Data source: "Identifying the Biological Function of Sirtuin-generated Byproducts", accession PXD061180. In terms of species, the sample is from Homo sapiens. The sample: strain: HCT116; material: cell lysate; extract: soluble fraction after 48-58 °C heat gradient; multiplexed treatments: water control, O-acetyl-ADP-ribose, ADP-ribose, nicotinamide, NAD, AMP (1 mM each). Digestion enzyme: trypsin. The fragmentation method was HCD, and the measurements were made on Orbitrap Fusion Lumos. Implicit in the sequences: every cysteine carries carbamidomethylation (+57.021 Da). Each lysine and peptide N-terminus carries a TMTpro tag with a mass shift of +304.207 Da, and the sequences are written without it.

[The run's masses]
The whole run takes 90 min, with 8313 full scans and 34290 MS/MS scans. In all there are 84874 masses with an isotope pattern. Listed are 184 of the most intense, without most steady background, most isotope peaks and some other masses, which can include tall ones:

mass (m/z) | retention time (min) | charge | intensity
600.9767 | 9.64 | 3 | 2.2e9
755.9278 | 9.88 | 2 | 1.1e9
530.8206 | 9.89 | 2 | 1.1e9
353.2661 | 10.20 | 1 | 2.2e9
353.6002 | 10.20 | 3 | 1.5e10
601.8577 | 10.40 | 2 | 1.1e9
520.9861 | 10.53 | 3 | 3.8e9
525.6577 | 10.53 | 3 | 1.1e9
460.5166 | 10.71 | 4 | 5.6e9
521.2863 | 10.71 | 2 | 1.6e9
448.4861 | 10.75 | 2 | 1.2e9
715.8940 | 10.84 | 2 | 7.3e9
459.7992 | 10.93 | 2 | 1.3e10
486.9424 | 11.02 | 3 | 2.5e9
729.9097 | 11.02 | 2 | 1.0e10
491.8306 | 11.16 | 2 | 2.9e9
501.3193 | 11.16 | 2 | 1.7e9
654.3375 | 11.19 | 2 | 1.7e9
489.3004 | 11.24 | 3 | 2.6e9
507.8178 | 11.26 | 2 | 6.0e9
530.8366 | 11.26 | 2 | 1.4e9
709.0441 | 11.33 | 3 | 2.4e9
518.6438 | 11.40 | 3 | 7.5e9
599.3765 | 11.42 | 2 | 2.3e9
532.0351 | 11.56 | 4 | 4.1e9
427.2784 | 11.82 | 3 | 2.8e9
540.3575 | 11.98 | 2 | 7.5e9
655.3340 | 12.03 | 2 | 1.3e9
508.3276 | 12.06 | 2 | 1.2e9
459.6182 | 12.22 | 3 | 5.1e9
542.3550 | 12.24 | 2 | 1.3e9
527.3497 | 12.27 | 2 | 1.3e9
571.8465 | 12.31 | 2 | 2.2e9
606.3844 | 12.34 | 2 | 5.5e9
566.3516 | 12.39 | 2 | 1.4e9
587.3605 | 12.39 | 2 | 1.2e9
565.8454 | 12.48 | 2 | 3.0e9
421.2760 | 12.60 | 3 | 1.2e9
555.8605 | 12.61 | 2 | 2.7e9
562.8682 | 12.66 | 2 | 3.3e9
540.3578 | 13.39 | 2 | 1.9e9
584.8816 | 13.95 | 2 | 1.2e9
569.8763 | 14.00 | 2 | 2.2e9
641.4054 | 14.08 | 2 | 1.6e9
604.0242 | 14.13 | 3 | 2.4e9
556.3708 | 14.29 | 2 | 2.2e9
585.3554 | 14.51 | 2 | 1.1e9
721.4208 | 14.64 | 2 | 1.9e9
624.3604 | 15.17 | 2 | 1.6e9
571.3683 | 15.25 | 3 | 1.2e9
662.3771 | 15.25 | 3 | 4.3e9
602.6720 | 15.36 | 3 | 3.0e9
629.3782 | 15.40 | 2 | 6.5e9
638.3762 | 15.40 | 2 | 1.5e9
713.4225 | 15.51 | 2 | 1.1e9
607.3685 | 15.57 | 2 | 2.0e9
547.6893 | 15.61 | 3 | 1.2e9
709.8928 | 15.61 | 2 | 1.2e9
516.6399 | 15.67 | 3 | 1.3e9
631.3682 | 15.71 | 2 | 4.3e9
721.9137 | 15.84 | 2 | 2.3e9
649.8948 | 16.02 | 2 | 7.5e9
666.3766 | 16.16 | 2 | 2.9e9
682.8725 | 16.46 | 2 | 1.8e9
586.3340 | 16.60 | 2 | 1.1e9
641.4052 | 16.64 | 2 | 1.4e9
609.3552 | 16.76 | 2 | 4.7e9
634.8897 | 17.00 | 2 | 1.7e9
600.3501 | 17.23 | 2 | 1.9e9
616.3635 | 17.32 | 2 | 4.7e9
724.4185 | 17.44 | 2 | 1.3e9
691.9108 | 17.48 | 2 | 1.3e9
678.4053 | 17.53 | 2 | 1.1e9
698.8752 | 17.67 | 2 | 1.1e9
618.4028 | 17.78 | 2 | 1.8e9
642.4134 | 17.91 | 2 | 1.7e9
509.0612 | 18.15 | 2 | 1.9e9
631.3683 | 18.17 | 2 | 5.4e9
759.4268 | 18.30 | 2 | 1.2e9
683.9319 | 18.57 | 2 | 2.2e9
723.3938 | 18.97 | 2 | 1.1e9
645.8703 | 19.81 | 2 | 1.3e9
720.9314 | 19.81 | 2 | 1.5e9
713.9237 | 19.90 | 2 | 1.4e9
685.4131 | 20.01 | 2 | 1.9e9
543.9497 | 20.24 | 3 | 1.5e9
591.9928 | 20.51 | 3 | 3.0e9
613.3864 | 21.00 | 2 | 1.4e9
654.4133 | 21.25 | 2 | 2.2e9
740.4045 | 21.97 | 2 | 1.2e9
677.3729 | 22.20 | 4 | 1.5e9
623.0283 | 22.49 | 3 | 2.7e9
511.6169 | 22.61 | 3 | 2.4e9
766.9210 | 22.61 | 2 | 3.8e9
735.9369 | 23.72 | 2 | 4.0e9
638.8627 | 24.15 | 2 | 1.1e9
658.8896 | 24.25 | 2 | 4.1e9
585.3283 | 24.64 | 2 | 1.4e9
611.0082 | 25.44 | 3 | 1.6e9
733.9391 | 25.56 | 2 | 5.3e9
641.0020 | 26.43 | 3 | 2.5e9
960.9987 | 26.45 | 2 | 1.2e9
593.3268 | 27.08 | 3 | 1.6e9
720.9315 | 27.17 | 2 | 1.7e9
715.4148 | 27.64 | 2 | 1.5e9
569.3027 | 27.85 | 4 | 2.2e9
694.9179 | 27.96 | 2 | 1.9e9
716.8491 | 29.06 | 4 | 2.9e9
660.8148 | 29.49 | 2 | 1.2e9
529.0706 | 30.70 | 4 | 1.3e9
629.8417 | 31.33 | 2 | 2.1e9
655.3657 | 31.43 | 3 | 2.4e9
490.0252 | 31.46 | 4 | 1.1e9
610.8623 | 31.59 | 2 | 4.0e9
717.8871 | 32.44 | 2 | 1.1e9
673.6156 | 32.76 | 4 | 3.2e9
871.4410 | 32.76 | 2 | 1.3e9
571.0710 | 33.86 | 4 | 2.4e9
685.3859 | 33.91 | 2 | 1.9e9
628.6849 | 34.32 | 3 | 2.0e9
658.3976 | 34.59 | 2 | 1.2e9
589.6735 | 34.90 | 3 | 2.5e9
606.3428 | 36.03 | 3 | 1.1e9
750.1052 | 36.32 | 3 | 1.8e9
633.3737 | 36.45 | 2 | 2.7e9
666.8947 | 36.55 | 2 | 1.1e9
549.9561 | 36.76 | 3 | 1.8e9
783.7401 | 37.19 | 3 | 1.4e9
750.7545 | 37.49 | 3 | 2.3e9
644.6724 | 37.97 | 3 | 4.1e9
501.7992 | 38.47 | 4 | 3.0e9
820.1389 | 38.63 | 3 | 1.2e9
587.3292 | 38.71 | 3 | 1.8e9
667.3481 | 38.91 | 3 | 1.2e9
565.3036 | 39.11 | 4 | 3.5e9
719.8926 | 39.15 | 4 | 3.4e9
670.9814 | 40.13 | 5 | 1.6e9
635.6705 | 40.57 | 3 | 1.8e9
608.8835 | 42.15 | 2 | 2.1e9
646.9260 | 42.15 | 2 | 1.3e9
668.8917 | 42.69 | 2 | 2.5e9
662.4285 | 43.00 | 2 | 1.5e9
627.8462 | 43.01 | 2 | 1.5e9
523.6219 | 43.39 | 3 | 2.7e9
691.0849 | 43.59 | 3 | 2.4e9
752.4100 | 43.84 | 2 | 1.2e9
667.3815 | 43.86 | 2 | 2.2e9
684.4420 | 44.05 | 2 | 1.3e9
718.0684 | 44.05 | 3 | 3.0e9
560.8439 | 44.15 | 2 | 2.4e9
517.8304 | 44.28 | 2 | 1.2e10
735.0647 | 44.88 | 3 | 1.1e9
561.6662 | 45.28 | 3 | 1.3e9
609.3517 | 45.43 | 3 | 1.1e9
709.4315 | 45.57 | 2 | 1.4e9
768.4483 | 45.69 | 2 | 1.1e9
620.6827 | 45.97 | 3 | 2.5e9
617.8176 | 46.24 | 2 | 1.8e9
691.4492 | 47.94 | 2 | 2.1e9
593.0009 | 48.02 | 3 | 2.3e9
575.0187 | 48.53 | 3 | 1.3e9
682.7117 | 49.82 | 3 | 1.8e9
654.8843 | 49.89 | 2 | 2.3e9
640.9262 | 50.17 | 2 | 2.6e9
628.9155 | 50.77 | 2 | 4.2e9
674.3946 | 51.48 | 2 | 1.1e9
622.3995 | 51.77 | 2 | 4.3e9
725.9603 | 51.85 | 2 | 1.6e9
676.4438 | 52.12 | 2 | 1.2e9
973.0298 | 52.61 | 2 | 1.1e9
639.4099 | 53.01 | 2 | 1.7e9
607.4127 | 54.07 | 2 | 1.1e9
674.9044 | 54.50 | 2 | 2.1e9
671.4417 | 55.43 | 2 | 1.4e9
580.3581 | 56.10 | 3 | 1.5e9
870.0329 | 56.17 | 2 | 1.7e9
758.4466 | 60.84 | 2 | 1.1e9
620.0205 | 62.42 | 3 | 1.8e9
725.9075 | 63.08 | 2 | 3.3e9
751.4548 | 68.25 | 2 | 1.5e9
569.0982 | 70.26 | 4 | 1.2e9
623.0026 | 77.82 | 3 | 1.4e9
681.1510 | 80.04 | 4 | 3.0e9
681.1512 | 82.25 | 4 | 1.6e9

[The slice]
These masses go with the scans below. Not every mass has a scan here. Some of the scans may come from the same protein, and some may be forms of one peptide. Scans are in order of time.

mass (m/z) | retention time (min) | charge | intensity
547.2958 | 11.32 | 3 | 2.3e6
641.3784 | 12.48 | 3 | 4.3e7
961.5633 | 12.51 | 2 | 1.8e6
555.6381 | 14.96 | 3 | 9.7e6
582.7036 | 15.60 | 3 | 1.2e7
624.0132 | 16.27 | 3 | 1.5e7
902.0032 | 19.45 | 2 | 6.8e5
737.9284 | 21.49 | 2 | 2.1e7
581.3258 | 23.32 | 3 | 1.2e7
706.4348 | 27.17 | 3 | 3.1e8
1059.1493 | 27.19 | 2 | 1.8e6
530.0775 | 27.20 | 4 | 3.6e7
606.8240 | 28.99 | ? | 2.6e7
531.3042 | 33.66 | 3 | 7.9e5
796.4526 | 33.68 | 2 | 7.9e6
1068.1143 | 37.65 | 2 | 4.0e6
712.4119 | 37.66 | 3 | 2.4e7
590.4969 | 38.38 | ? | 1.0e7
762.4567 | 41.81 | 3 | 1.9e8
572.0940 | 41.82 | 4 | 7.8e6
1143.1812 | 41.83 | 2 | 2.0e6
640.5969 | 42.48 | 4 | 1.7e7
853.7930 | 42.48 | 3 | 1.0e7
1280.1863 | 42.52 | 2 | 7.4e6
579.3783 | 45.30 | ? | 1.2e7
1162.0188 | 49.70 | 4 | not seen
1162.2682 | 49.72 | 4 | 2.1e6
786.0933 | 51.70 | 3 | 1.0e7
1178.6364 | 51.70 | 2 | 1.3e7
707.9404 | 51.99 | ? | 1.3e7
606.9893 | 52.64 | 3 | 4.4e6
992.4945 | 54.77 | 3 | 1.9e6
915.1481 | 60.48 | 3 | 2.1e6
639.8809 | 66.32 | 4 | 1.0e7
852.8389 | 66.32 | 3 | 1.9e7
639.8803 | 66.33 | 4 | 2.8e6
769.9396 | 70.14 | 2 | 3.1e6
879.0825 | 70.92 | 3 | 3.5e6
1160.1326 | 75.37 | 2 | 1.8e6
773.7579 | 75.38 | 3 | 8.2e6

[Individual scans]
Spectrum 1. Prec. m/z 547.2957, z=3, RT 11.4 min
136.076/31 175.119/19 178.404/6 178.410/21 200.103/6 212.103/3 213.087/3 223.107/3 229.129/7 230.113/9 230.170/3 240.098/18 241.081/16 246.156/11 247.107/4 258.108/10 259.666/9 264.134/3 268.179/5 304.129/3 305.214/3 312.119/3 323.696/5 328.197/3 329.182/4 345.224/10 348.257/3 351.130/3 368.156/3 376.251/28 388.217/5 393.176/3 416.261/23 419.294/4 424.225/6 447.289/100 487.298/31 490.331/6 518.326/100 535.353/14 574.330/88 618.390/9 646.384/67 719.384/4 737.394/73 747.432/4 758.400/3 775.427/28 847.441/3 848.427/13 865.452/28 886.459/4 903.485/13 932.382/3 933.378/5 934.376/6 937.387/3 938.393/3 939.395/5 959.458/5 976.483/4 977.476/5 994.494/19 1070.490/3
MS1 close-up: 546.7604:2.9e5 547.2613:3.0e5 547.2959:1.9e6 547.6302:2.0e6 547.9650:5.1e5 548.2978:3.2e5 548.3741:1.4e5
Fragment assignments:
mz,ion
175.12,y1 +R
246.16,y2 +A
345.22,y3 +V
416.26,y4 +A
487.30,y5 +A
574.33,y6 +S
737.39,y7 +Y
865.45,y8 +Q
994.49,y9 +E
376.25,b1 +A
447.29,b2 +A
518.33,b3 +A
646.38,b4 +Q
775.43,b5 +E
903.49,b6 +Q
229.13,y2-NH3
328.20,y3-NH3
719.38,y7-H2O
847.44,y8-H2O
848.43,y8-NH3
424.23,y8-H2O²⁺
976.48,y9-H2O
977.48,y9-NH3
758.40,b5-NH3
886.46,b6-NH3
348.26,a1
419.29,a2
490.33,a3
618.39,a4
747.43,a5
200.10,internal AQ
212.10,internal SAA-H2O
230.11,internal SAA
240.10,internal QE-H2O
258.11,internal QE
329.18,internal SAAV
393.18,internal YSAA
136.08,Imm-Y
305.21,whole tag
Suggested sequence: AAAQEQYSAAVAR
Estimated probability: 0.99
Not ruled out: -

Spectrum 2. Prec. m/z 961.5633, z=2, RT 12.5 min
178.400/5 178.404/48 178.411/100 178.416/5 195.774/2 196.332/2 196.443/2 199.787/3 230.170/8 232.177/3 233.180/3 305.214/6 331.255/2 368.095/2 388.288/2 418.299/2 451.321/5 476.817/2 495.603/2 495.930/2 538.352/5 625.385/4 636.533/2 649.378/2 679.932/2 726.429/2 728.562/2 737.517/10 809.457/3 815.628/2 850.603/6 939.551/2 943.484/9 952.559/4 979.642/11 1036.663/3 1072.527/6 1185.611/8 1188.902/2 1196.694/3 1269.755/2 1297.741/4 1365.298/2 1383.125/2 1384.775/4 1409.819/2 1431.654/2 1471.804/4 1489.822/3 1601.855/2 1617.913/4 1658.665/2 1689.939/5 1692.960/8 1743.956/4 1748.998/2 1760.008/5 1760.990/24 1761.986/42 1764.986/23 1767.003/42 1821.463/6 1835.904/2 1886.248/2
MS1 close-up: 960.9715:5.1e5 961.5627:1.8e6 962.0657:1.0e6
Fragment assignments:
mz,ion
451.32,y1 +K
538.35,y2 +S
625.39,y3 +S
726.43,y4 +T
943.48,y6 +GC
1072.53,y7 +E
1185.61,y8 +L
737.52,b1 +K
850.60,b2 +L
979.64,b3 +E
1036.66,b4 +G
1196.69,b5 +C
1297.74,b6 +T
649.38,b6²⁺
1384.78,b7 +S
1471.80,b8 +S
1269.76,a6
952.56,prec-H2O²⁺
305.21,whole tag
Suggested sequence: KLEGCTSSK
Estimated probability: 0.99
Not ruled out: -

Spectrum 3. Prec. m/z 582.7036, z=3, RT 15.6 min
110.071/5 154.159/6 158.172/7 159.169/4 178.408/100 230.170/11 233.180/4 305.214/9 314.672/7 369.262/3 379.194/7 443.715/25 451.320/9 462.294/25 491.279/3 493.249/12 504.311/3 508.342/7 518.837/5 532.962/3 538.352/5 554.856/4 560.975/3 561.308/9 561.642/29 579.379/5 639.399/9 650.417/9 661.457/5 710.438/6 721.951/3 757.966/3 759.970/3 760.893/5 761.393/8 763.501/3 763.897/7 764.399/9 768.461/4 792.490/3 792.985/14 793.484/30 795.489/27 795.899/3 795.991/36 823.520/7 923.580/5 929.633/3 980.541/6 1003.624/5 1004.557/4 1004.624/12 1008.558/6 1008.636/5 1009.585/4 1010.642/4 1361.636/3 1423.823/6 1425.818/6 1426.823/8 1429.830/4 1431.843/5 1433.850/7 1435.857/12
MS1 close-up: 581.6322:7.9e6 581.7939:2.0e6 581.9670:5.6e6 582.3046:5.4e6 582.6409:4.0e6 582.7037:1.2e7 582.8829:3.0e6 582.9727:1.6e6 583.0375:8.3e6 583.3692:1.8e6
Fragment assignments:
mz,ion
451.32,y1 +K
538.35,y2 +S
639.40,y3 +T
710.44,y4 +A
823.52,y5 +I
1009.59,y7 +AD
369.26,b1²⁺ +K
923.58,b3 +AD
462.29,b3²⁺
518.84,b4²⁺ +I
305.21,whole tag
Suggested sequence: KADIATSK
Estimated probability: 0.90
Not ruled out: -

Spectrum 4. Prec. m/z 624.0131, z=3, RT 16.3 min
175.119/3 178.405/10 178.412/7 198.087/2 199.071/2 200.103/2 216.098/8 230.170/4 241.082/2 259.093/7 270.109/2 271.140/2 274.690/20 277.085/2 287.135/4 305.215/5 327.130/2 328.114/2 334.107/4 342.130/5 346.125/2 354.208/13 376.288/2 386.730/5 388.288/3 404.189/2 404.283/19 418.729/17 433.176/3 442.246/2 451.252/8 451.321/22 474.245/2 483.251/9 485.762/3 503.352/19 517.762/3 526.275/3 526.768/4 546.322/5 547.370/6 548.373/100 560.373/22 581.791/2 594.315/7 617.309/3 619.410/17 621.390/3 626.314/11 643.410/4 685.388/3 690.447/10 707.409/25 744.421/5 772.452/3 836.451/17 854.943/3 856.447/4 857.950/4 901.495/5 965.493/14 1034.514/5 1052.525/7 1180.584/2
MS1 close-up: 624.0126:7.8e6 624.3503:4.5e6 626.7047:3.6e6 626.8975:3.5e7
Fragment assignments:
mz,ion
451.32,y1 +K
548.37,y2 +P
274.69,y2²⁺
619.41,y3 +A
690.45,y4 +A
404.28,b1 +V
503.35,b2 +V
560.37,b3 +G
707.41,b4 +M(+15.99)
836.45,b5 +E
965.49,b6 +E
1052.53,b7 +S
1180.58,b8 +Q
643.41,b4-CH4SO
772.45,b5-CH4SO
901.50,b6-CH4SO
1034.51,b7-H2O
376.29,a1
198.09,internal SQ-H2O
200.10,internal QA
216.10,internal SQ
241.08,internal EE-H2O
259.09,internal EE
271.14,internal QAA
277.09,internal M(+15.99)E
287.14,internal SQA
328.11,internal EES-H2O
334.11,internal GM(+15.99)E
346.13,internal EES
433.18,internal VGM(+15.99)E
305.22,whole tag
Suggested sequence: VVGM(+15.99)EESQAAPK
Estimated probability: 0.99
Not ruled out: -

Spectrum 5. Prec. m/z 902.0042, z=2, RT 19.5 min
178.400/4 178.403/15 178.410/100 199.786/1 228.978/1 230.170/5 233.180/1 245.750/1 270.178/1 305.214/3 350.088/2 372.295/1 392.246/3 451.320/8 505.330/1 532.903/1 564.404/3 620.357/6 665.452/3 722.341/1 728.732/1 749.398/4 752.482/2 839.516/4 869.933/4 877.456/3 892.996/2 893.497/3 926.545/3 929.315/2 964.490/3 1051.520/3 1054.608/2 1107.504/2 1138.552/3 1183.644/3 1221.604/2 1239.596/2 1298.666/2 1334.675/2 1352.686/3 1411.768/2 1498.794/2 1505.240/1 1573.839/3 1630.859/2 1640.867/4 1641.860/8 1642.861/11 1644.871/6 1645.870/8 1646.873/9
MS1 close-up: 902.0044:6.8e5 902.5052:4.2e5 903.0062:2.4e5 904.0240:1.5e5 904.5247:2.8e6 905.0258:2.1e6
Fragment assignments:
mz,ion
451.32,y1 +K
564.40,y2 +L
665.45,y3 +T
752.48,y4 +S
839.52,y5 +S
926.55,y6 +S
1054.61,y7 +Q
1183.64,y8 +E
1298.67,y9 +D
1411.77,y10 +L
392.25,b1 +S
505.33,b2 +L
620.36,b3 +D
749.40,b4 +E
877.46,b5 +Q
964.49,b6 +S
1051.52,b7 +S
1138.55,b8 +S
1239.60,b9 +T
1352.69,b10 +L
1334.68,b10-H2O
893.00,prec-H2O²⁺
893.50,prec-NH3²⁺
305.21,whole tag
Suggested sequence: SLDEQSSSTLK
Estimated probability: 0.99
Not ruled out: -

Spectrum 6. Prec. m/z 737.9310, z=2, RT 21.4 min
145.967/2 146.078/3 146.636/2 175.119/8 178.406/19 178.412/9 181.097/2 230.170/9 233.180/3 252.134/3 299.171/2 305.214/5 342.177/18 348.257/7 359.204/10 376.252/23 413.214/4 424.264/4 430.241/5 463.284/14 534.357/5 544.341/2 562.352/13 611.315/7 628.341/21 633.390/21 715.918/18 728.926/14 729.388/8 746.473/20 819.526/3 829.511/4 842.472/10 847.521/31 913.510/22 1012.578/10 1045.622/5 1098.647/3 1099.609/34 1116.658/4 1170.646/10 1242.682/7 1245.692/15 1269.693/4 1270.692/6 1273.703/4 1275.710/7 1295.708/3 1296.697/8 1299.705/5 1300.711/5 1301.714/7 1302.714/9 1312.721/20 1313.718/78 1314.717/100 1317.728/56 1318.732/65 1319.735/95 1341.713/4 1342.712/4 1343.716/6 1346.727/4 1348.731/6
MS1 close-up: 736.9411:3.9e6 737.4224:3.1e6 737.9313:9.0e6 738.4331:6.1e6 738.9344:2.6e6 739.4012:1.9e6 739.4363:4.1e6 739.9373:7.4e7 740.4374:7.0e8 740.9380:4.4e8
Fragment assignments:
mz,ion
175.12,y1 +R
359.20,y3 +PS
430.24,y4 +A
628.34,y6 +PT
729.39,y7 +T
842.47,y8 +L
913.51,y9 +A
1012.58,y10 +V
1099.61,y11 +S
376.25,b1 +A
463.28,b2 +S
562.35,b3 +V
633.39,b4 +A
746.47,b5 +L
847.52,b6 +T
1045.62,b8 +PT
1116.66,b9 +A
342.18,y3-NH3
413.21,y4-NH3
611.32,y6-NH3
544.34,b3-H2O
829.51,b6-H2O
1098.65,b9-H2O
348.26,a1
534.36,a3
819.53,a6
728.93,prec-H2O²⁺
305.21,whole tag
Suggested sequence: ASVALTPTAPSR
Estimated probability: 0.99
Not ruled out: -

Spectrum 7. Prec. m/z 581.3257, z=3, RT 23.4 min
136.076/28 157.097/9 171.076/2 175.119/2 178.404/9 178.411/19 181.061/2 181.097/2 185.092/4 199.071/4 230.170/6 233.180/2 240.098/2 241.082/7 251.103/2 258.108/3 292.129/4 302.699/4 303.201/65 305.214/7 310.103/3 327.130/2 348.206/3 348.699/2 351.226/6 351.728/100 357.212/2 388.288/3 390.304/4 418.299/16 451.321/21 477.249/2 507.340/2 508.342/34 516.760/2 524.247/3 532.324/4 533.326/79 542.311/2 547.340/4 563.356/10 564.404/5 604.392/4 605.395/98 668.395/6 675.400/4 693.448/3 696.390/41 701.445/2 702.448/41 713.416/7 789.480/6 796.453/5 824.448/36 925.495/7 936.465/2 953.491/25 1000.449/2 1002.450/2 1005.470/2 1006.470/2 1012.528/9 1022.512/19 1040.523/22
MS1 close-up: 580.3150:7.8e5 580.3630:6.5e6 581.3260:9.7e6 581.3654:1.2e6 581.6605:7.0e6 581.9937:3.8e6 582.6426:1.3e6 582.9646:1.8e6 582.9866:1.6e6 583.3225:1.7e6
Fragment assignments:
mz,ion
451.32,y1 +K
508.34,y2 +G
605.40,y3 +P
303.20,y3²⁺
702.45,y4 +P
351.73,y4²⁺
789.48,y5 +S
418.30,b1 +L
533.33,b2 +D
696.39,b3 +Y
824.45,b4 +Q
953.49,b5 +E
1040.52,b6 +S
936.47,b5-NH3
1022.51,b6-H2O
390.30,a1
668.40,a3
796.45,a4
925.50,a5
1012.53,a6
157.10,internal SP-CO
185.09,internal SP
240.10,internal QE-H2O
258.11,internal QE
292.13,internal YQ
136.08,Imm-Y
305.21,whole tag
Suggested sequence: LDYQESPPGK
Estimated probability: 0.99
Not ruled out: -

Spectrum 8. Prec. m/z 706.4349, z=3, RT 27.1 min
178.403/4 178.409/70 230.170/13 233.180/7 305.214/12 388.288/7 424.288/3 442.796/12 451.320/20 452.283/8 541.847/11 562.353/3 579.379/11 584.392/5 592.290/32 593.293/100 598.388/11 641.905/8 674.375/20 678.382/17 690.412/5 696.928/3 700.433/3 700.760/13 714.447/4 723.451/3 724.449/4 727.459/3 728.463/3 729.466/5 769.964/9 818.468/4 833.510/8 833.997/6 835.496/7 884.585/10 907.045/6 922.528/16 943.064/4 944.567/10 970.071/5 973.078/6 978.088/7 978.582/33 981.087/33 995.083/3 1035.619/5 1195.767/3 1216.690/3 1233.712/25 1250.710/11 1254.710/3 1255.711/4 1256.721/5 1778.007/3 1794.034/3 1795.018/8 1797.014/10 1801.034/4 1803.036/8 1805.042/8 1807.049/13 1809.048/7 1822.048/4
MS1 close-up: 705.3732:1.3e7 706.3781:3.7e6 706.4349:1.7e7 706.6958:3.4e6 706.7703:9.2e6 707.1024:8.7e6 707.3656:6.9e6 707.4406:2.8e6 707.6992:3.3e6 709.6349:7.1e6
Fragment assignments:
mz,ion
451.32,y1 +K
579.38,y2 +Q
835.50,y4 +QQ
922.53,y5 +S
1035.62,y6 +L
1233.71,y8 +PT
833.51,y9²⁺ +K
452.28,b1 +F
884.59,b2 +K
442.80,b2²⁺
541.85,b4²⁺ +PT
1195.77,b5 +L
598.39,b5²⁺
641.91,b6²⁺ +S
769.96,b8²⁺ +QQ
834.00,b9²⁺ +Q
562.35,y2-NH3
690.41,y3-NH3
818.47,y4-NH3
1216.69,y8-NH3
696.93,b7-H2O²⁺
424.29,a1
700.43,prec-H2O³⁺
700.76,prec-NH3³⁺
305.21,whole tag
Suggested sequence: FKPTLSQQQK
Estimated probability: 0.99
Not ruled out: -

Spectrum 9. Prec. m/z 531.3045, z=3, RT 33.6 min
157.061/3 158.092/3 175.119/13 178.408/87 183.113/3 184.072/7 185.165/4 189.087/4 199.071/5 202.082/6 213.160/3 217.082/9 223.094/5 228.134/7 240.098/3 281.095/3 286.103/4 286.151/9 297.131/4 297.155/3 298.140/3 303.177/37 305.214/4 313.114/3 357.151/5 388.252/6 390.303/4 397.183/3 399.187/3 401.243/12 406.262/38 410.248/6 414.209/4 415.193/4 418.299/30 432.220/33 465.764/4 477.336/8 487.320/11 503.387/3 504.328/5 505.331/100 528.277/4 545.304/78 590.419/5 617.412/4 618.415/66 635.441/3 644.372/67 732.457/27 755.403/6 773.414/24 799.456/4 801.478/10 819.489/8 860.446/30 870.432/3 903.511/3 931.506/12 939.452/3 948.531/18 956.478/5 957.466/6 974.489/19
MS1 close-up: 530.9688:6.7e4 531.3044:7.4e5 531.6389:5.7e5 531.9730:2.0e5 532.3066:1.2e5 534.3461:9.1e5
Fragment assignments:
mz,ion
175.12,y1 +R
303.18,y2 +Q
432.22,y3 +E
545.30,y4 +L
644.37,y5 +V
773.41,y6 +E
860.45,y7 +S
974.49,y8 +N
406.26,b1 +T
505.33,b2 +V
618.42,b3 +L
732.46,b4 +N
819.49,b5 +S
948.53,b6 +E
158.09,y1-NH3
286.15,y2-NH3
414.21,y3-H2O
415.19,y3-NH3
528.28,y4-NH3
755.40,y6-H2O
956.48,y8-H2O
957.47,y8-NH3
487.32,b2-H2O
801.48,b5-H2O
931.51,b6-NH3
477.34,a2
590.42,a3
184.07,internal NS-H2O
185.17,internal VL-CO
189.09,internal SE-CO
199.07,internal SE-H2O
202.08,internal NS
213.16,internal VL
217.08,internal SE
228.13,internal LN
305.21,whole tag
Suggested sequence: TVLNSEVLEQR
Estimated probability: 0.99
Not ruled out: -

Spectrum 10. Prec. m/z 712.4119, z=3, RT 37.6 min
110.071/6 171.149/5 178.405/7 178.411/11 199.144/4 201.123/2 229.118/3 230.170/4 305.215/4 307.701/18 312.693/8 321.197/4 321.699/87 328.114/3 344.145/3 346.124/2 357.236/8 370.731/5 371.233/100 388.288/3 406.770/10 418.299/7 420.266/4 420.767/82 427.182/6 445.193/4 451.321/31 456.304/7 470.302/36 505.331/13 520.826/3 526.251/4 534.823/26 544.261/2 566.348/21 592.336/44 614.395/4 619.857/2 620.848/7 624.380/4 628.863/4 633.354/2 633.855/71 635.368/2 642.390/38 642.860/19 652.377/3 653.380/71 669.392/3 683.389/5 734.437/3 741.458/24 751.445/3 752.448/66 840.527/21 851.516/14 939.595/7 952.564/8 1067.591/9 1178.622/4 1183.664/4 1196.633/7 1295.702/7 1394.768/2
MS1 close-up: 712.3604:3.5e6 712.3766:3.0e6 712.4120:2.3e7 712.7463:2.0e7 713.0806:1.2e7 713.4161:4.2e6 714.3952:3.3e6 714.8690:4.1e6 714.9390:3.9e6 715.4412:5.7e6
Fragment assignments:
mz,ion
451.32,y1 +K
566.35,y2 +D
653.38,y3 +S
752.45,y4 +V
851.52,y5 +V
952.56,y6 +T
1067.59,y7 +D
1196.63,y8 +E
1295.70,y9 +V
1394.77,y10 +V
418.30,b1 +I
505.33,b2 +S
642.39,b3 +H
321.70,b3²⁺
741.46,b4 +V
371.23,b4²⁺
840.53,b5 +V
420.77,b5²⁺
939.60,b6 +V
470.30,b6²⁺
534.82,b7²⁺ +E
1183.66,b8 +D
592.34,b8²⁺
642.86,b9²⁺ +T
635.37,y3-H2O
734.44,y4-H2O
1178.62,y8-H2O
624.38,b3-H2O
312.69,b3-H2O²⁺
633.86,b9-H2O²⁺
683.39,b10-H2O²⁺
614.40,a3
171.15,internal VV-CO
199.14,internal VV
201.12,internal TV
229.12,internal VE
328.11,internal EDT-H2O
344.15,internal VED
346.12,internal EDT
445.19,internal VEDT
110.07,Imm-H
305.22,whole tag
Suggested sequence: ISHVVVEDTVVSDK
Estimated probability: 0.99
Not ruled out: -

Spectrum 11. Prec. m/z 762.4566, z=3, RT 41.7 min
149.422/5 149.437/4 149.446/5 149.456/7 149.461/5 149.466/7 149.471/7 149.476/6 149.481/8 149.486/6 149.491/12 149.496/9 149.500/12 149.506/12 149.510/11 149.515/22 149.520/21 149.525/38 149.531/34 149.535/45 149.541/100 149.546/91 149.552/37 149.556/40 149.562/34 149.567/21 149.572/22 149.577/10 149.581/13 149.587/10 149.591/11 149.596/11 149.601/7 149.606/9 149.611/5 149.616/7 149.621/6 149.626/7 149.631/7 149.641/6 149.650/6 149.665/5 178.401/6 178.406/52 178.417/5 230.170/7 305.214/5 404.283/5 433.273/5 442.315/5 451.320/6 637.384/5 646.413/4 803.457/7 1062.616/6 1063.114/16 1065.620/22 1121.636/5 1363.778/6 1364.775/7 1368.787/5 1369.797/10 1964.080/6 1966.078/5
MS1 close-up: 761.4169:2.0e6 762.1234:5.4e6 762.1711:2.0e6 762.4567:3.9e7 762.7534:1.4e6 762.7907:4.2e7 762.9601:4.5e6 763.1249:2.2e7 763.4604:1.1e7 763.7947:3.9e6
Fragment assignments:
mz,ion
451.32,y1 +K
442.32,y2²⁺ +K
433.27,b1 +Q
803.46,b4 +QLE
305.21,whole tag
Suggested sequence: QQLELLEEDKK
Estimated probability: 0.90
Not ruled out: -

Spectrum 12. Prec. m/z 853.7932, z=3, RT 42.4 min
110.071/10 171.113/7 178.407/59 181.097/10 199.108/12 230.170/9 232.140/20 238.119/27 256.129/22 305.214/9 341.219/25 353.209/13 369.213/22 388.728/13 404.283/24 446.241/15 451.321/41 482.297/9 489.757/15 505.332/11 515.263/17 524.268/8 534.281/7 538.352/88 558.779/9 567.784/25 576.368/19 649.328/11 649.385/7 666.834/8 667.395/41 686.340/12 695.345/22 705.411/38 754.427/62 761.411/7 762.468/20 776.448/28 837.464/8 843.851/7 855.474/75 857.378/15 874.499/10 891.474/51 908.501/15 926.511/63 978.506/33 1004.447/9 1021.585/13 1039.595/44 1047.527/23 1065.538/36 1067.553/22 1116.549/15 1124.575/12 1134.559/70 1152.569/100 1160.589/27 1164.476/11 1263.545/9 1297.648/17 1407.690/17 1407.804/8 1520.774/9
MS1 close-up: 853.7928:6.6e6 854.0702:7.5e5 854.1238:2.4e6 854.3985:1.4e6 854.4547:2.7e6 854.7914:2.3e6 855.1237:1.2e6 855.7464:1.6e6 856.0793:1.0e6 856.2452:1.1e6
Fragment assignments:
mz,ion
451.32,y1 +K
538.35,y2 +S
667.40,y3 +E
754.43,y4 +S
855.47,y5 +T
926.51,y6 +A
1039.60,y7 +L
1407.80,y11
404.28,b1 +V
505.33,b2 +T
576.37,b3 +A
705.41,b4 +E
776.45,b5 +A
891.47,b6 +D
978.51,b7 +S
1065.54,b8 +S
1152.57,b9 +S
1407.69,b12 +PTG
1520.77,b13 +I
649.39,y3-H2O
837.46,y5-H2O
908.50,y6-H2O
1021.59,y7-H2O
1047.53,b8-H2O
1134.56,b9-H2O
1124.58,a9
171.11,internal GI
181.10,internal PT-H2O
199.11,internal PT
238.12,internal PTG-H2O
256.13,internal PTG
369.21,internal PTGI
482.30,internal PTGIL
305.21,whole tag
Suggested sequence: VTAEADSSSPTGILATSESK
Estimated probability: 0.99
Not ruled out: -

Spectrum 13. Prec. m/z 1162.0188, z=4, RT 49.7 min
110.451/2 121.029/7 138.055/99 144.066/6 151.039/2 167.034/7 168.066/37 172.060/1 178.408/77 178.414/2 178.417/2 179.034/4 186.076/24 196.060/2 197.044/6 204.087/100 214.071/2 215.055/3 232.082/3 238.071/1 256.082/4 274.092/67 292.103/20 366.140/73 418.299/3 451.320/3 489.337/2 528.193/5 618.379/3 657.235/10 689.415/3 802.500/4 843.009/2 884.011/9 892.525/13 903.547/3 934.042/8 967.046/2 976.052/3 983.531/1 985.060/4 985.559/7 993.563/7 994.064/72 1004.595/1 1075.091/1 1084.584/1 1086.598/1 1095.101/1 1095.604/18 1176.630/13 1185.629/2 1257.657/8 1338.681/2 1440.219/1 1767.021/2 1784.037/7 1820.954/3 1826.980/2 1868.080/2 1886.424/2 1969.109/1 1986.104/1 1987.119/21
Fragment assignments:
mz,ion
451.32,y1 +K
418.30,b1 +L
489.34,b2 +A
618.38,b3 +E
689.42,b4 +A
802.50,b5 +L
903.55,b6 +T
1004.60,b7 +T
138.06,HexNAc fragment
144.07,HexNAc fragment
168.07,HexNAc-2H2O
186.08,HexNAc-H2O
204.09,HexNAc
274.09,NeuAc-H2O
292.10,NeuAc
366.14,HexHexNAc
528.19,Hex2HexNAc
657.24,HexHexNAcNeuAc
892.53,Y0²⁺
994.06,Y1²⁺
1095.60,Y2²⁺
1176.63,Y3²⁺
1257.66,Y4²⁺
1338.68,Y5²⁺
1784.04,Y0
1987.12,Y1
Suggested sequence: LAEALTTSQN(+2861.00)K
Estimated probability: 0.90
Not ruled out: -

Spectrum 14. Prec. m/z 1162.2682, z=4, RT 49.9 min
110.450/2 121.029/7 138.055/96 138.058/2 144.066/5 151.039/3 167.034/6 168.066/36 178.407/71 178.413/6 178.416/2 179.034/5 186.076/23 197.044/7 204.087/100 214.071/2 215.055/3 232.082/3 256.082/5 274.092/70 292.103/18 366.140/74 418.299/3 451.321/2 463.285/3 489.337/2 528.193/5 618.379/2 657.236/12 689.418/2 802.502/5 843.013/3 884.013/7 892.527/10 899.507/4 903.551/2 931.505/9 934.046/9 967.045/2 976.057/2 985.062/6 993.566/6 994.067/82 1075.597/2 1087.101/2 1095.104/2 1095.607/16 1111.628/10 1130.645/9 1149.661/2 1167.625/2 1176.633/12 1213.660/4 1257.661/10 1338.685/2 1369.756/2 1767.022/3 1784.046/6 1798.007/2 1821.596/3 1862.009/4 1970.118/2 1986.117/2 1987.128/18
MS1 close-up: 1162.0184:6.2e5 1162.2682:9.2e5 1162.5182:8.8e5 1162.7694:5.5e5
Fragment assignments:
mz,ion
451.32,y1 +K
418.30,b1 +L
489.34,b2 +A
618.38,b3 +E
689.42,b4 +A
802.50,b5 +L
903.55,b6 +T
138.06,HexNAc fragment
144.07,HexNAc fragment
168.07,HexNAc-2H2O
186.08,HexNAc-H2O
204.09,HexNAc
274.09,NeuAc-H2O
292.10,NeuAc
366.14,HexHexNAc
528.19,Hex2HexNAc
657.24,HexHexNAcNeuAc
892.53,Y0²⁺
994.07,Y1²⁺
1095.61,Y2²⁺
1176.63,Y3²⁺
1257.66,Y4²⁺
1338.69,Y5²⁺
1784.05,Y0
1987.13,Y1
Suggested sequence: LAEALTTSQN(+2861.00)K as its M+1 isotope
Estimated probability: 0.90
Not ruled out: -

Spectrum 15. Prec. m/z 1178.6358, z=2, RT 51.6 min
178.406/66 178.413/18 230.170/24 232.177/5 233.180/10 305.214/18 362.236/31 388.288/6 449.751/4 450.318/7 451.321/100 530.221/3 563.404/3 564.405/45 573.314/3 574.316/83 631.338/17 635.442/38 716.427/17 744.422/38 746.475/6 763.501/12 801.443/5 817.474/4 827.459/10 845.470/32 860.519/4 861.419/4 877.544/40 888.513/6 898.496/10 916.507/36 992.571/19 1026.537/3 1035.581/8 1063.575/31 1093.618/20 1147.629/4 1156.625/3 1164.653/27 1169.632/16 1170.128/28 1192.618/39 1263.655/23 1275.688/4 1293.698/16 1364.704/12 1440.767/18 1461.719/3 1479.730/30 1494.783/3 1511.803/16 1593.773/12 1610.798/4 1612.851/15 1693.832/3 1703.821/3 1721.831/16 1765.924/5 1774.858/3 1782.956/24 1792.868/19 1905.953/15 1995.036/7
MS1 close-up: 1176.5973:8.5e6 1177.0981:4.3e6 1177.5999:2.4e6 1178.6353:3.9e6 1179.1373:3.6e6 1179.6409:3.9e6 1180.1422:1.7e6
Fragment assignments:
mz,ion
451.32,y1 +K
564.41,y2 +I
635.44,y3 +A
763.50,y4 +Q
877.54,y5 +N
992.57,y6 +D
1093.62,y7 +T
1164.65,y8 +A
1293.70,y9 +E
1440.77,y10 +F
1511.80,y11 +A
1612.85,y12 +T
1782.96,y14 +GL
1995.04,y16 +PD
362.24,b1 +G
574.32,b3 +PD
631.34,b4 +G
744.42,b5 +L
845.47,b6 +T
916.51,b7 +A
1063.58,b8 +F
1192.62,b9 +E
1263.66,b10 +A
1364.70,b11 +T
1479.73,b12 +D
1593.77,b13 +N
1721.83,b14 +Q
1792.87,b15 +A
1905.95,b16 +I
746.48,y4-NH3
860.52,y5-NH3
1147.63,y8-NH3
1275.69,y9-H2O
1494.78,y11-NH3
1765.92,y14-NH3
827.46,b6-H2O
898.50,b7-H2O
1461.72,b12-H2O
1703.82,b14-H2O
1774.86,b15-H2O
716.43,a5
817.47,a6
888.51,a7
1035.58,a8
1693.83,a14
1169.63,prec-H2O²⁺
1170.13,prec-NH3²⁺
305.21,whole tag
Suggested sequence: GPDGLTAFEATDNQAIK
Estimated probability: 0.99
Not ruled out: -

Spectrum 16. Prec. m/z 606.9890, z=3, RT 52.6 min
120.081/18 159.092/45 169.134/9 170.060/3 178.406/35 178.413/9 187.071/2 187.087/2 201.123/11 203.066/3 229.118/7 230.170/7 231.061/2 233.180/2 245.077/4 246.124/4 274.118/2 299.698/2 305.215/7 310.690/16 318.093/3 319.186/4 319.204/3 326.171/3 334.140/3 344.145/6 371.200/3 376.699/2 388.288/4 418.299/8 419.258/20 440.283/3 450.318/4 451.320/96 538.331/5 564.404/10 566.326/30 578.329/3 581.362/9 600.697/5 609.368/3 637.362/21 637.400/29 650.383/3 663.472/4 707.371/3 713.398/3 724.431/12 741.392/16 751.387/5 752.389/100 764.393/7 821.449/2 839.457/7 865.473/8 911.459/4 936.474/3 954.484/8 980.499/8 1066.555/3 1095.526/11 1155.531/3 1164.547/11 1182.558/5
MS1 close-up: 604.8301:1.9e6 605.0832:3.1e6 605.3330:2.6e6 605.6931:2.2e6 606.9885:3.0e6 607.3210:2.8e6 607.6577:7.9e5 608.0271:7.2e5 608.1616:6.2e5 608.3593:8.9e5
Fragment assignments:
mz,ion
451.32,y1 +K
637.40,y2 +W
319.20,y2²⁺
724.43,y3 +S
839.46,y4 +D
954.48,y5 +D
419.26,b1 +N
566.33,b2 +F
637.36,b3 +A
752.39,b4 +D
865.47,b5 +I
980.50,b6 +D
1095.53,b7 +D
1182.56,b8 +S
310.69,y2-NH3²⁺
821.45,y4-H2O
936.47,y5-H2O
1164.55,b8-H2O
538.33,a2
609.37,a3
187.07,internal AD
201.12,internal DI-CO
203.07,internal DS
229.12,internal DI
231.06,internal DD
246.12,internal SW-CO
274.12,internal SW
318.09,internal DDS
334.14,internal FAD
344.15,internal DID
120.08,Imm-F
159.09,Imm-W
305.22,whole tag
Suggested sequence: NFADIDDSWK
Estimated probability: 0.99
Not ruled out: -

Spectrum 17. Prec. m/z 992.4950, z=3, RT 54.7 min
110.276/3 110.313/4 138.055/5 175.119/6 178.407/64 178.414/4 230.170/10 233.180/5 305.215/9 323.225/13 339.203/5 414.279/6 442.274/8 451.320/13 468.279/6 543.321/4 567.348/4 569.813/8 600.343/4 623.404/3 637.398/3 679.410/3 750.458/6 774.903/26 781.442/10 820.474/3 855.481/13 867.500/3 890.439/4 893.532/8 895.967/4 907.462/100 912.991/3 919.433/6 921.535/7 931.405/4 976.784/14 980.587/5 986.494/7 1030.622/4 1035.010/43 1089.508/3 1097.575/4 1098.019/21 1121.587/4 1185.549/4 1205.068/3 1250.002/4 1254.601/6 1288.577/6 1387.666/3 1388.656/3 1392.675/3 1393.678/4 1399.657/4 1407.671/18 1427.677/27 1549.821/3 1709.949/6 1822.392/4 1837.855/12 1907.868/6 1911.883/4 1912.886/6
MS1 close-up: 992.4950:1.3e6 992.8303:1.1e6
Fragment assignments:
mz,ion
175.12,y1 +R
907.46,y8
1185.55,y10 +YD
1427.68,y12 +LE
1837.86,y16
919.43,y16²⁺
1098.02,y19²⁺ +NSR
1205.07,y21²⁺ +VD
1254.60,y22²⁺ +V
468.28,b1 +Y
567.35,b2 +V
781.44,b4 +VD
569.81,b7²⁺ +NSR
774.90,b11²⁺
895.97,b13²⁺ +LE
1035.01,b15²⁺ +YD
890.44,y8-NH3
1089.51,y19-NH3²⁺
1121.59,b7-NH3
1392.68,b22-NH3²⁺
986.49,prec-H2O³⁺
305.22,whole tag
Suggested sequence: YVVDNSRPPTDLEYDPLSNYSAR
Estimated probability: 0.90
Not ruled out: -

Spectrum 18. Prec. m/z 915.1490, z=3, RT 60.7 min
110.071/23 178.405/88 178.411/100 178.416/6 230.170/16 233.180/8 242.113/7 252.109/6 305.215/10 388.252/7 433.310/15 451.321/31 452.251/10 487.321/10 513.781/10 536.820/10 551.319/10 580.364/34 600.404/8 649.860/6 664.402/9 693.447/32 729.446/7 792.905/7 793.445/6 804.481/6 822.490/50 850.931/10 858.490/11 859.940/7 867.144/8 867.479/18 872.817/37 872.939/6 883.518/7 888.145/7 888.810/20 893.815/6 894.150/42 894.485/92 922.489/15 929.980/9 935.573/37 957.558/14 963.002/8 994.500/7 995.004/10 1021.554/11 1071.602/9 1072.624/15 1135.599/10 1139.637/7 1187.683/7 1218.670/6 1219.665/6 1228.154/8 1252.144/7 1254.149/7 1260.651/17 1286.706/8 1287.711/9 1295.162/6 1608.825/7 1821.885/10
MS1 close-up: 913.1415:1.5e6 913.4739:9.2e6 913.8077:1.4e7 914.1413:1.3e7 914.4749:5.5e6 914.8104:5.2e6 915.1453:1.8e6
Fragment assignments:
mz,ion
451.32,y1 +K
580.36,y2 +E
693.45,y3 +I
822.49,y4 +E
935.57,y5 +L
1072.62,y6 +H
536.82,y6²⁺
1608.83,y10
452.25,b1 +M(+15.99)
551.32,b2 +V
664.40,b3 +I
793.45,b4 +E
922.49,b5 +E
1021.55,b6 +V
1135.60,b7 +N
433.31,y1-H2O
804.48,y4-H2O
487.32,b2-CH4SO
600.40,b3-CH4SO
729.45,b4-CH4SO
858.49,b5-CH4SO
957.56,b6-CH4SO
1071.60,b7-CH4SO
1218.67,b8-CH4SO
893.82,prec-CH4SO³⁺
110.07,Imm-H
305.22,whole tag
1219.67,b8-CH4SO+i
Suggested sequence: M(+15.99)VIEEVNFM(+15.99)QNHLEIEK
Estimated probability: 0.99
Not ruled out: -

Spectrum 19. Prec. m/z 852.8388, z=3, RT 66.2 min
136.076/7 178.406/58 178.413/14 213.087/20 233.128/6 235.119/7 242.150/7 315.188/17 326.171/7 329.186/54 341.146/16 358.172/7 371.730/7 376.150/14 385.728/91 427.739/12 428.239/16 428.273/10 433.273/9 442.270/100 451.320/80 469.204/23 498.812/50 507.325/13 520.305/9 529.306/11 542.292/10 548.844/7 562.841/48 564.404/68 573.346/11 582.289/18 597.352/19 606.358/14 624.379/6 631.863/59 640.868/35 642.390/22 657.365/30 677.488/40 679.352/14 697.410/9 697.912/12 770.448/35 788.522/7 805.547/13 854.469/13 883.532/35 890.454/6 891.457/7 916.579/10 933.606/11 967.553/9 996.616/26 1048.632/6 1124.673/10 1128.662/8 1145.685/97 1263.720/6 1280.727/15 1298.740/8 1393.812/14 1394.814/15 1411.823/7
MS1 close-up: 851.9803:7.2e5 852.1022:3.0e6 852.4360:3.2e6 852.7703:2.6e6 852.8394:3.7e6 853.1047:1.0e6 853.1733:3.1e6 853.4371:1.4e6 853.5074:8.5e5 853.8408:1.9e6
Fragment assignments:
mz,ion
451.32,y1 +K
564.40,y2 +L
677.49,y3 +L
805.55,y4 +Q
933.61,y5 +Q
1048.63,y6 +D
1145.69,y7 +P
573.35,y7²⁺
433.27,b1 +Q
520.31,b2 +S
657.37,b3 +H
329.19,b3²⁺
770.45,b4 +L
385.73,b4²⁺
883.53,b5 +L
442.27,b5²⁺
996.62,b6 +L
498.81,b6²⁺
1124.67,b7 +Q
562.84,b7²⁺
606.36,b8²⁺ +S
1298.74,b9 +S
1411.82,b10 +I
788.52,y4-NH3
916.58,y5-NH3
1128.66,y7-NH3
597.35,b8-H2O²⁺
1280.73,b9-H2O
640.87,b9-H2O²⁺
1393.81,b10-H2O
697.41,b10-H2O²⁺
213.09,internal PD
242.15,internal LQ
326.17,internal IPD
341.15,internal PDQ
469.20,internal PDQQ
582.29,internal PDQQL
697.91,b10-H2O²⁺+i
1394.81,b10-H2O+i
Suggested sequence: QSHLLLQSSIPDQQLLK
Estimated probability: 0.99
Not ruled out: -

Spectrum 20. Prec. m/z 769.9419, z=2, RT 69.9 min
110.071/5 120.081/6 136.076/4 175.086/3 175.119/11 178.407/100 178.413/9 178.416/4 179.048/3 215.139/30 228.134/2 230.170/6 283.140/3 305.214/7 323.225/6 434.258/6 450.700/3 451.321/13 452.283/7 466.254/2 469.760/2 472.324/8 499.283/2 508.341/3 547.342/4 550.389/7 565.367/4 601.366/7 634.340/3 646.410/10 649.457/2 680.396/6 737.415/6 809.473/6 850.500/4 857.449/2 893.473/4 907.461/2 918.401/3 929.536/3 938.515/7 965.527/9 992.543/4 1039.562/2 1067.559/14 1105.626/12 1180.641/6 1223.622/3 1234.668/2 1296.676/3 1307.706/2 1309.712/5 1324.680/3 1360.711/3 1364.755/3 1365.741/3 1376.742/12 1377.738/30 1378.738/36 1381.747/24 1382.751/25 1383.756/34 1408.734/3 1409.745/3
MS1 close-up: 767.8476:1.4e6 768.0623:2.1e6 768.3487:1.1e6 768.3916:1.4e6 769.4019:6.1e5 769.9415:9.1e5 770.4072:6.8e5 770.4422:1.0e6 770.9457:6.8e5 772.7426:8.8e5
Fragment assignments:
mz,ion
175.12,y1 +R
472.32,y4 +LLA
601.37,y5 +E
893.47,y7 +YE
992.54,y8 +V
1105.63,y9 +L
434.26,b1 +E
547.34,b2 +L
646.41,b3 +V
809.47,b4 +Y
938.52,b5 +E
1067.56,b6 +E
1180.64,b7 +L
1364.76,b9 +LA
1039.56,a6
136.08,Imm-Y
305.21,whole tag
Suggested sequence: ELVYEELLAR
Estimated probability: 0.99
Not ruled out: -

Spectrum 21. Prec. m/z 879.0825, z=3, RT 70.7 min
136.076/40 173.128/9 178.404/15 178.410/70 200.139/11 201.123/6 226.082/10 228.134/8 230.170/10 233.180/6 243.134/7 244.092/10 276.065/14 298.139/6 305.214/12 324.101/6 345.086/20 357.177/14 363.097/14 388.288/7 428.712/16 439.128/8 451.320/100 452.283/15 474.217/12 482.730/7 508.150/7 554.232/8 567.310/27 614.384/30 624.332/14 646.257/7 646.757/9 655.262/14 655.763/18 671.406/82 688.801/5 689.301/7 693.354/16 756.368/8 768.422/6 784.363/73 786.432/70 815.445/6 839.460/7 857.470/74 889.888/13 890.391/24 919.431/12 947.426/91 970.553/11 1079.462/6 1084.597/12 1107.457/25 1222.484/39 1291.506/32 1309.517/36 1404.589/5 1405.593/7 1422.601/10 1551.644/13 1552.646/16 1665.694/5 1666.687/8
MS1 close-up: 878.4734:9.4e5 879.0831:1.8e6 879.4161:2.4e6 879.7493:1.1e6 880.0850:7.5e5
Fragment assignments:
mz,ion
451.32,y1 +K
614.38,y2 +Y
671.41,y3 +G
786.43,y4 +D
857.47,y5 +A
970.55,y6 +L
1084.60,y7 +N
452.28,b1 +F
567.31,b2 +D
624.33,b3 +G
784.36,b4 +C
947.43,b5 +Y
1107.46,b6 +C
1222.48,b7 +D
1309.52,b8 +S
1422.60,b9 +L
1551.64,b10 +E
1665.69,b11 +N
768.42,y4-H2O
839.46,y5-H2O
1291.51,b8-H2O
1404.59,b9-H2O
756.37,a4
919.43,a5
1079.46,a6
173.13,internal SL-CO
200.14,internal NL-CO
201.12,internal SL
226.08,internal EN-H2O
228.13,internal NL
243.13,internal LE
244.09,internal EN
276.07,internal CD
324.10,internal CY
345.09,internal CDS-H2O
357.18,internal LEN
363.10,internal CDS
439.13,internal YCD
136.08,Imm-Y
305.21,whole tag
1405.59,b9-H2O+i
1552.65,b10+i
1666.69,b11+i
Suggested sequence: FDGCYCDSLENLADGYK
Estimated probability: 0.99
Not ruled out: -

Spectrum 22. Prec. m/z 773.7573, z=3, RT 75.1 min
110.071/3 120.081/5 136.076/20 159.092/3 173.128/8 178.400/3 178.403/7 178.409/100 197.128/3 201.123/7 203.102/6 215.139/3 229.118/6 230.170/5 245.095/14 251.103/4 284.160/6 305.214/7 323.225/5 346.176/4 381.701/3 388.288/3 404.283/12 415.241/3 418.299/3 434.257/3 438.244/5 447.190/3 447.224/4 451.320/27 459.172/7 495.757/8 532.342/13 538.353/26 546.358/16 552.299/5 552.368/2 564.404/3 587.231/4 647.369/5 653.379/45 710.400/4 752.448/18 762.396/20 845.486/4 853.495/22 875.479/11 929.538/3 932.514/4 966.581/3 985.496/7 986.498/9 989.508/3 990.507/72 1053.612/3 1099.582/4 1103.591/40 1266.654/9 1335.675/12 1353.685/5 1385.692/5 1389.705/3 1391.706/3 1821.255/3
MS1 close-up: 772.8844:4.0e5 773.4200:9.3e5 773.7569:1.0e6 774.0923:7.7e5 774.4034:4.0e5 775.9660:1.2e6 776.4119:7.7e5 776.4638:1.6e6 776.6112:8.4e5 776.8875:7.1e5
Fragment assignments:
mz,ion
451.32,y1 +K
538.35,y2 +S
653.38,y3 +D
752.45,y4 +V
853.50,y5 +T
966.58,y6 +L
1053.61,y7 +S
404.28,b1 +V
532.34,b2 +Q
647.37,b3 +N(+0.98)
762.40,b4 +D
875.48,b5 +I
990.51,b6 +D
1103.59,b7 +I
1266.65,b8 +Y
1353.69,b9 +S
1335.68,b9-H2O
173.13,internal SL-CO
197.13,internal LT-H2O
201.12,internal SL
215.14,internal LT
229.12,internal DI
251.10,internal YS
459.17,internal N(+0.98)DID
136.08,Imm-Y
305.21,whole tag
Suggested sequence: VQN(+0.98)DIDIYSLTVDSK
Estimated probability: 0.99
Not ruled out: -

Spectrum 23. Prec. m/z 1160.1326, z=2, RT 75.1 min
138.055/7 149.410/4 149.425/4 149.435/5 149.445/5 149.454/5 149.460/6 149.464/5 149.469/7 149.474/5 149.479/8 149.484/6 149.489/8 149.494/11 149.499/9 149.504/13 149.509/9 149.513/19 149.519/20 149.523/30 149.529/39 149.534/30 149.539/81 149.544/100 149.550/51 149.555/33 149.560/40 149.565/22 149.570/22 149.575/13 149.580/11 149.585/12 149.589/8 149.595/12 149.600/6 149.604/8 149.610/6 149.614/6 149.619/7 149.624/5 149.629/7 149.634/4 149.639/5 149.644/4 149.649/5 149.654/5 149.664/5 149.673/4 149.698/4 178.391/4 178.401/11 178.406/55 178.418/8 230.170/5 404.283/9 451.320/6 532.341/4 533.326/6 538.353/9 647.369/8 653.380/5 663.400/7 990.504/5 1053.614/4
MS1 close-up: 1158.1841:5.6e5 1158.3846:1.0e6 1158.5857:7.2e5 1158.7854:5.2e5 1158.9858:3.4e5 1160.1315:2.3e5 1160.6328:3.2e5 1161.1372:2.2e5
The same neutral mass as scan 22, at another charge and at about the same time. Recurring here: scan 22's b1, b2, b3, b6, y1, y2, y3 and y7.
Fragment assignments:
mz,ion
451.32,y1 +K
538.35,y2 +S
653.38,y3 +D
1053.61,y7
404.28,b1 +V
532.34,b2 +Q
647.37,b3 +N(+0.98)
990.50,b6 +DID
Suggested sequence: VQN(+0.98)DIDIYSLTVDSK
Estimated probability: 0.55
Not ruled out: VQ(+0.98)NDIDIYSLTVDSK (0.15)

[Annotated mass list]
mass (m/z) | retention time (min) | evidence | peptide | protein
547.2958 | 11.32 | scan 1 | AAAQEQYSAAVAR | ITIH4 of Bos taurus, a contaminant
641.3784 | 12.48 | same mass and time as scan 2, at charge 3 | KLEGCTSSK | SHTN1
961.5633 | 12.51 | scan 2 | KLEGCTSSK | SHTN1
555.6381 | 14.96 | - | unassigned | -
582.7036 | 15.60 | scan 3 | KADIATSK | WAPL
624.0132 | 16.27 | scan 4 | VVGM(+15.99)EESQAAPK | SSH3
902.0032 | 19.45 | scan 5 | SLDEQSSSTLK | ITPRID2
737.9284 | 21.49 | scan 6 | ASVALTPTAPSR | ITPRID2
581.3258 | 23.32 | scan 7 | LDYQESPPGK | ITIH4 of Bos taurus, a contaminant
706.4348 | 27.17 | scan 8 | FKPTLSQQQK | ITIH4 of Bos taurus, a contaminant
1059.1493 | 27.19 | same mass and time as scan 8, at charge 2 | FKPTLSQQQK | ITIH4 of Bos taurus, a contaminant
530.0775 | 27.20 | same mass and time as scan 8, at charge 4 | FKPTLSQQQK | ITIH4 of Bos taurus, a contaminant
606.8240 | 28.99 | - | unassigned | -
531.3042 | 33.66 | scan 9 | TVLNSEVLEQR | SHTN1
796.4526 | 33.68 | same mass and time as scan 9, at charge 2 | TVLNSEVLEQR | SHTN1
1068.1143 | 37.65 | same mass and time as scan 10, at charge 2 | ISHVVVEDTVVSDK | WAPL
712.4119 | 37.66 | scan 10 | ISHVVVEDTVVSDK | WAPL
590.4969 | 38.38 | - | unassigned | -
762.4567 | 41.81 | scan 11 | QQLELLEEDKK | SHTN1
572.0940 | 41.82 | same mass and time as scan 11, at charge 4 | QQLELLEEDKK | SHTN1
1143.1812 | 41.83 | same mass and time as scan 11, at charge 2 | QQLELLEEDKK | SHTN1
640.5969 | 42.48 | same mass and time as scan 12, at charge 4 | VTAEADSSSPTGILATSESK | SHTN1
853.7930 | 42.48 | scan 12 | VTAEADSSSPTGILATSESK | SHTN1
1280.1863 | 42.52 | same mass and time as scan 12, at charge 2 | VTAEADSSSPTGILATSESK | SHTN1
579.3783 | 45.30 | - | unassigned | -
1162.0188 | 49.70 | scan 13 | LAEALTTSQN(+2861.00)K | ITIH4 of Bos taurus, a contaminant
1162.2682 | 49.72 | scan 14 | LAEALTTSQN(+2861.00)K as its M+1 isotope | ITIH4 of Bos taurus, a contaminant
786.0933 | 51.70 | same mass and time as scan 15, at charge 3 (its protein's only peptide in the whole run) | GPDGLTAFEATDNQAIK | MTPN (rests on one peptide)
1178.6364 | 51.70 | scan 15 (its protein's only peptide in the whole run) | GPDGLTAFEATDNQAIK | MTPN (rests on one peptide)
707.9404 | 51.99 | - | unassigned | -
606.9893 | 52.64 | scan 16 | NFADIDDSWK | GLA
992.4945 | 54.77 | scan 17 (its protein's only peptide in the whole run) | YVVDNSRPPTDLEYDPLSNYSAR | REXO1 (rests on one peptide)
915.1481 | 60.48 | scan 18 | M(+15.99)VIEEVNFM(+15.99)QNHLEIEK | SHTN1
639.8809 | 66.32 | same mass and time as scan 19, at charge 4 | QSHLLLQSSIPDQQLLK | SHTN1
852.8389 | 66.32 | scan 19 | QSHLLLQSSIPDQQLLK | SHTN1
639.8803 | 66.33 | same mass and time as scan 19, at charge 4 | QSHLLLQSSIPDQQLLK | SHTN1
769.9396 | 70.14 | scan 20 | ELVYEELLAR | ITIH4 of Bos taurus, a contaminant
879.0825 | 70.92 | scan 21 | FDGCYCDSLENLADGYK | GLA
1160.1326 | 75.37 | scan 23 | VQN(+0.98)DIDIYSLTVDSK (uncertain) | ITIH4 of Bos taurus, a contaminant, if the peptide is right
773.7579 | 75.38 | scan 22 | VQN(+0.98)DIDIYSLTVDSK | ITIH4 of Bos taurus, a contaminant

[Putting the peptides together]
- Scans 1, 7, 8, 13, 14, 20 and 22: 6 peptides of Inter-alpha-trypsin inhibitor heavy chain H4 (ITIH4, Q3T052, Bos taurus), a common contaminant. These scans cover residues 30-44, 100-112, 144-153, 199-209, 216-225 and 898-907 of its 916 residues. Scan 23 may belong here too.
- Scans 2, 9, 11, 12, 18 and 19: 6 peptides of Shootin-1 (SHTN1, A0MZ66). These scans cover residues 61-77, 187-197, 248-264, 308-318, 486-505 and 546-554 of its 631 residues.
- Scans 3 and 10: 2 peptides of Wings apart-like protein homolog (WAPL, Q7Z5K2). These scans cover residues 119-132 and 401-408 of its 1190 residues.
- Scans 5 and 6: 2 peptides of Protein ITPRID2 (ITPRID2, P28290). These scans cover residues 92-102 and 1151-1162 of its 1259 residues.
- Scans 16 and 21: 2 peptides of Alpha-galactosidase A (GLA, P06280). These scans cover residues 169-185 and 228-237 of its 429 residues.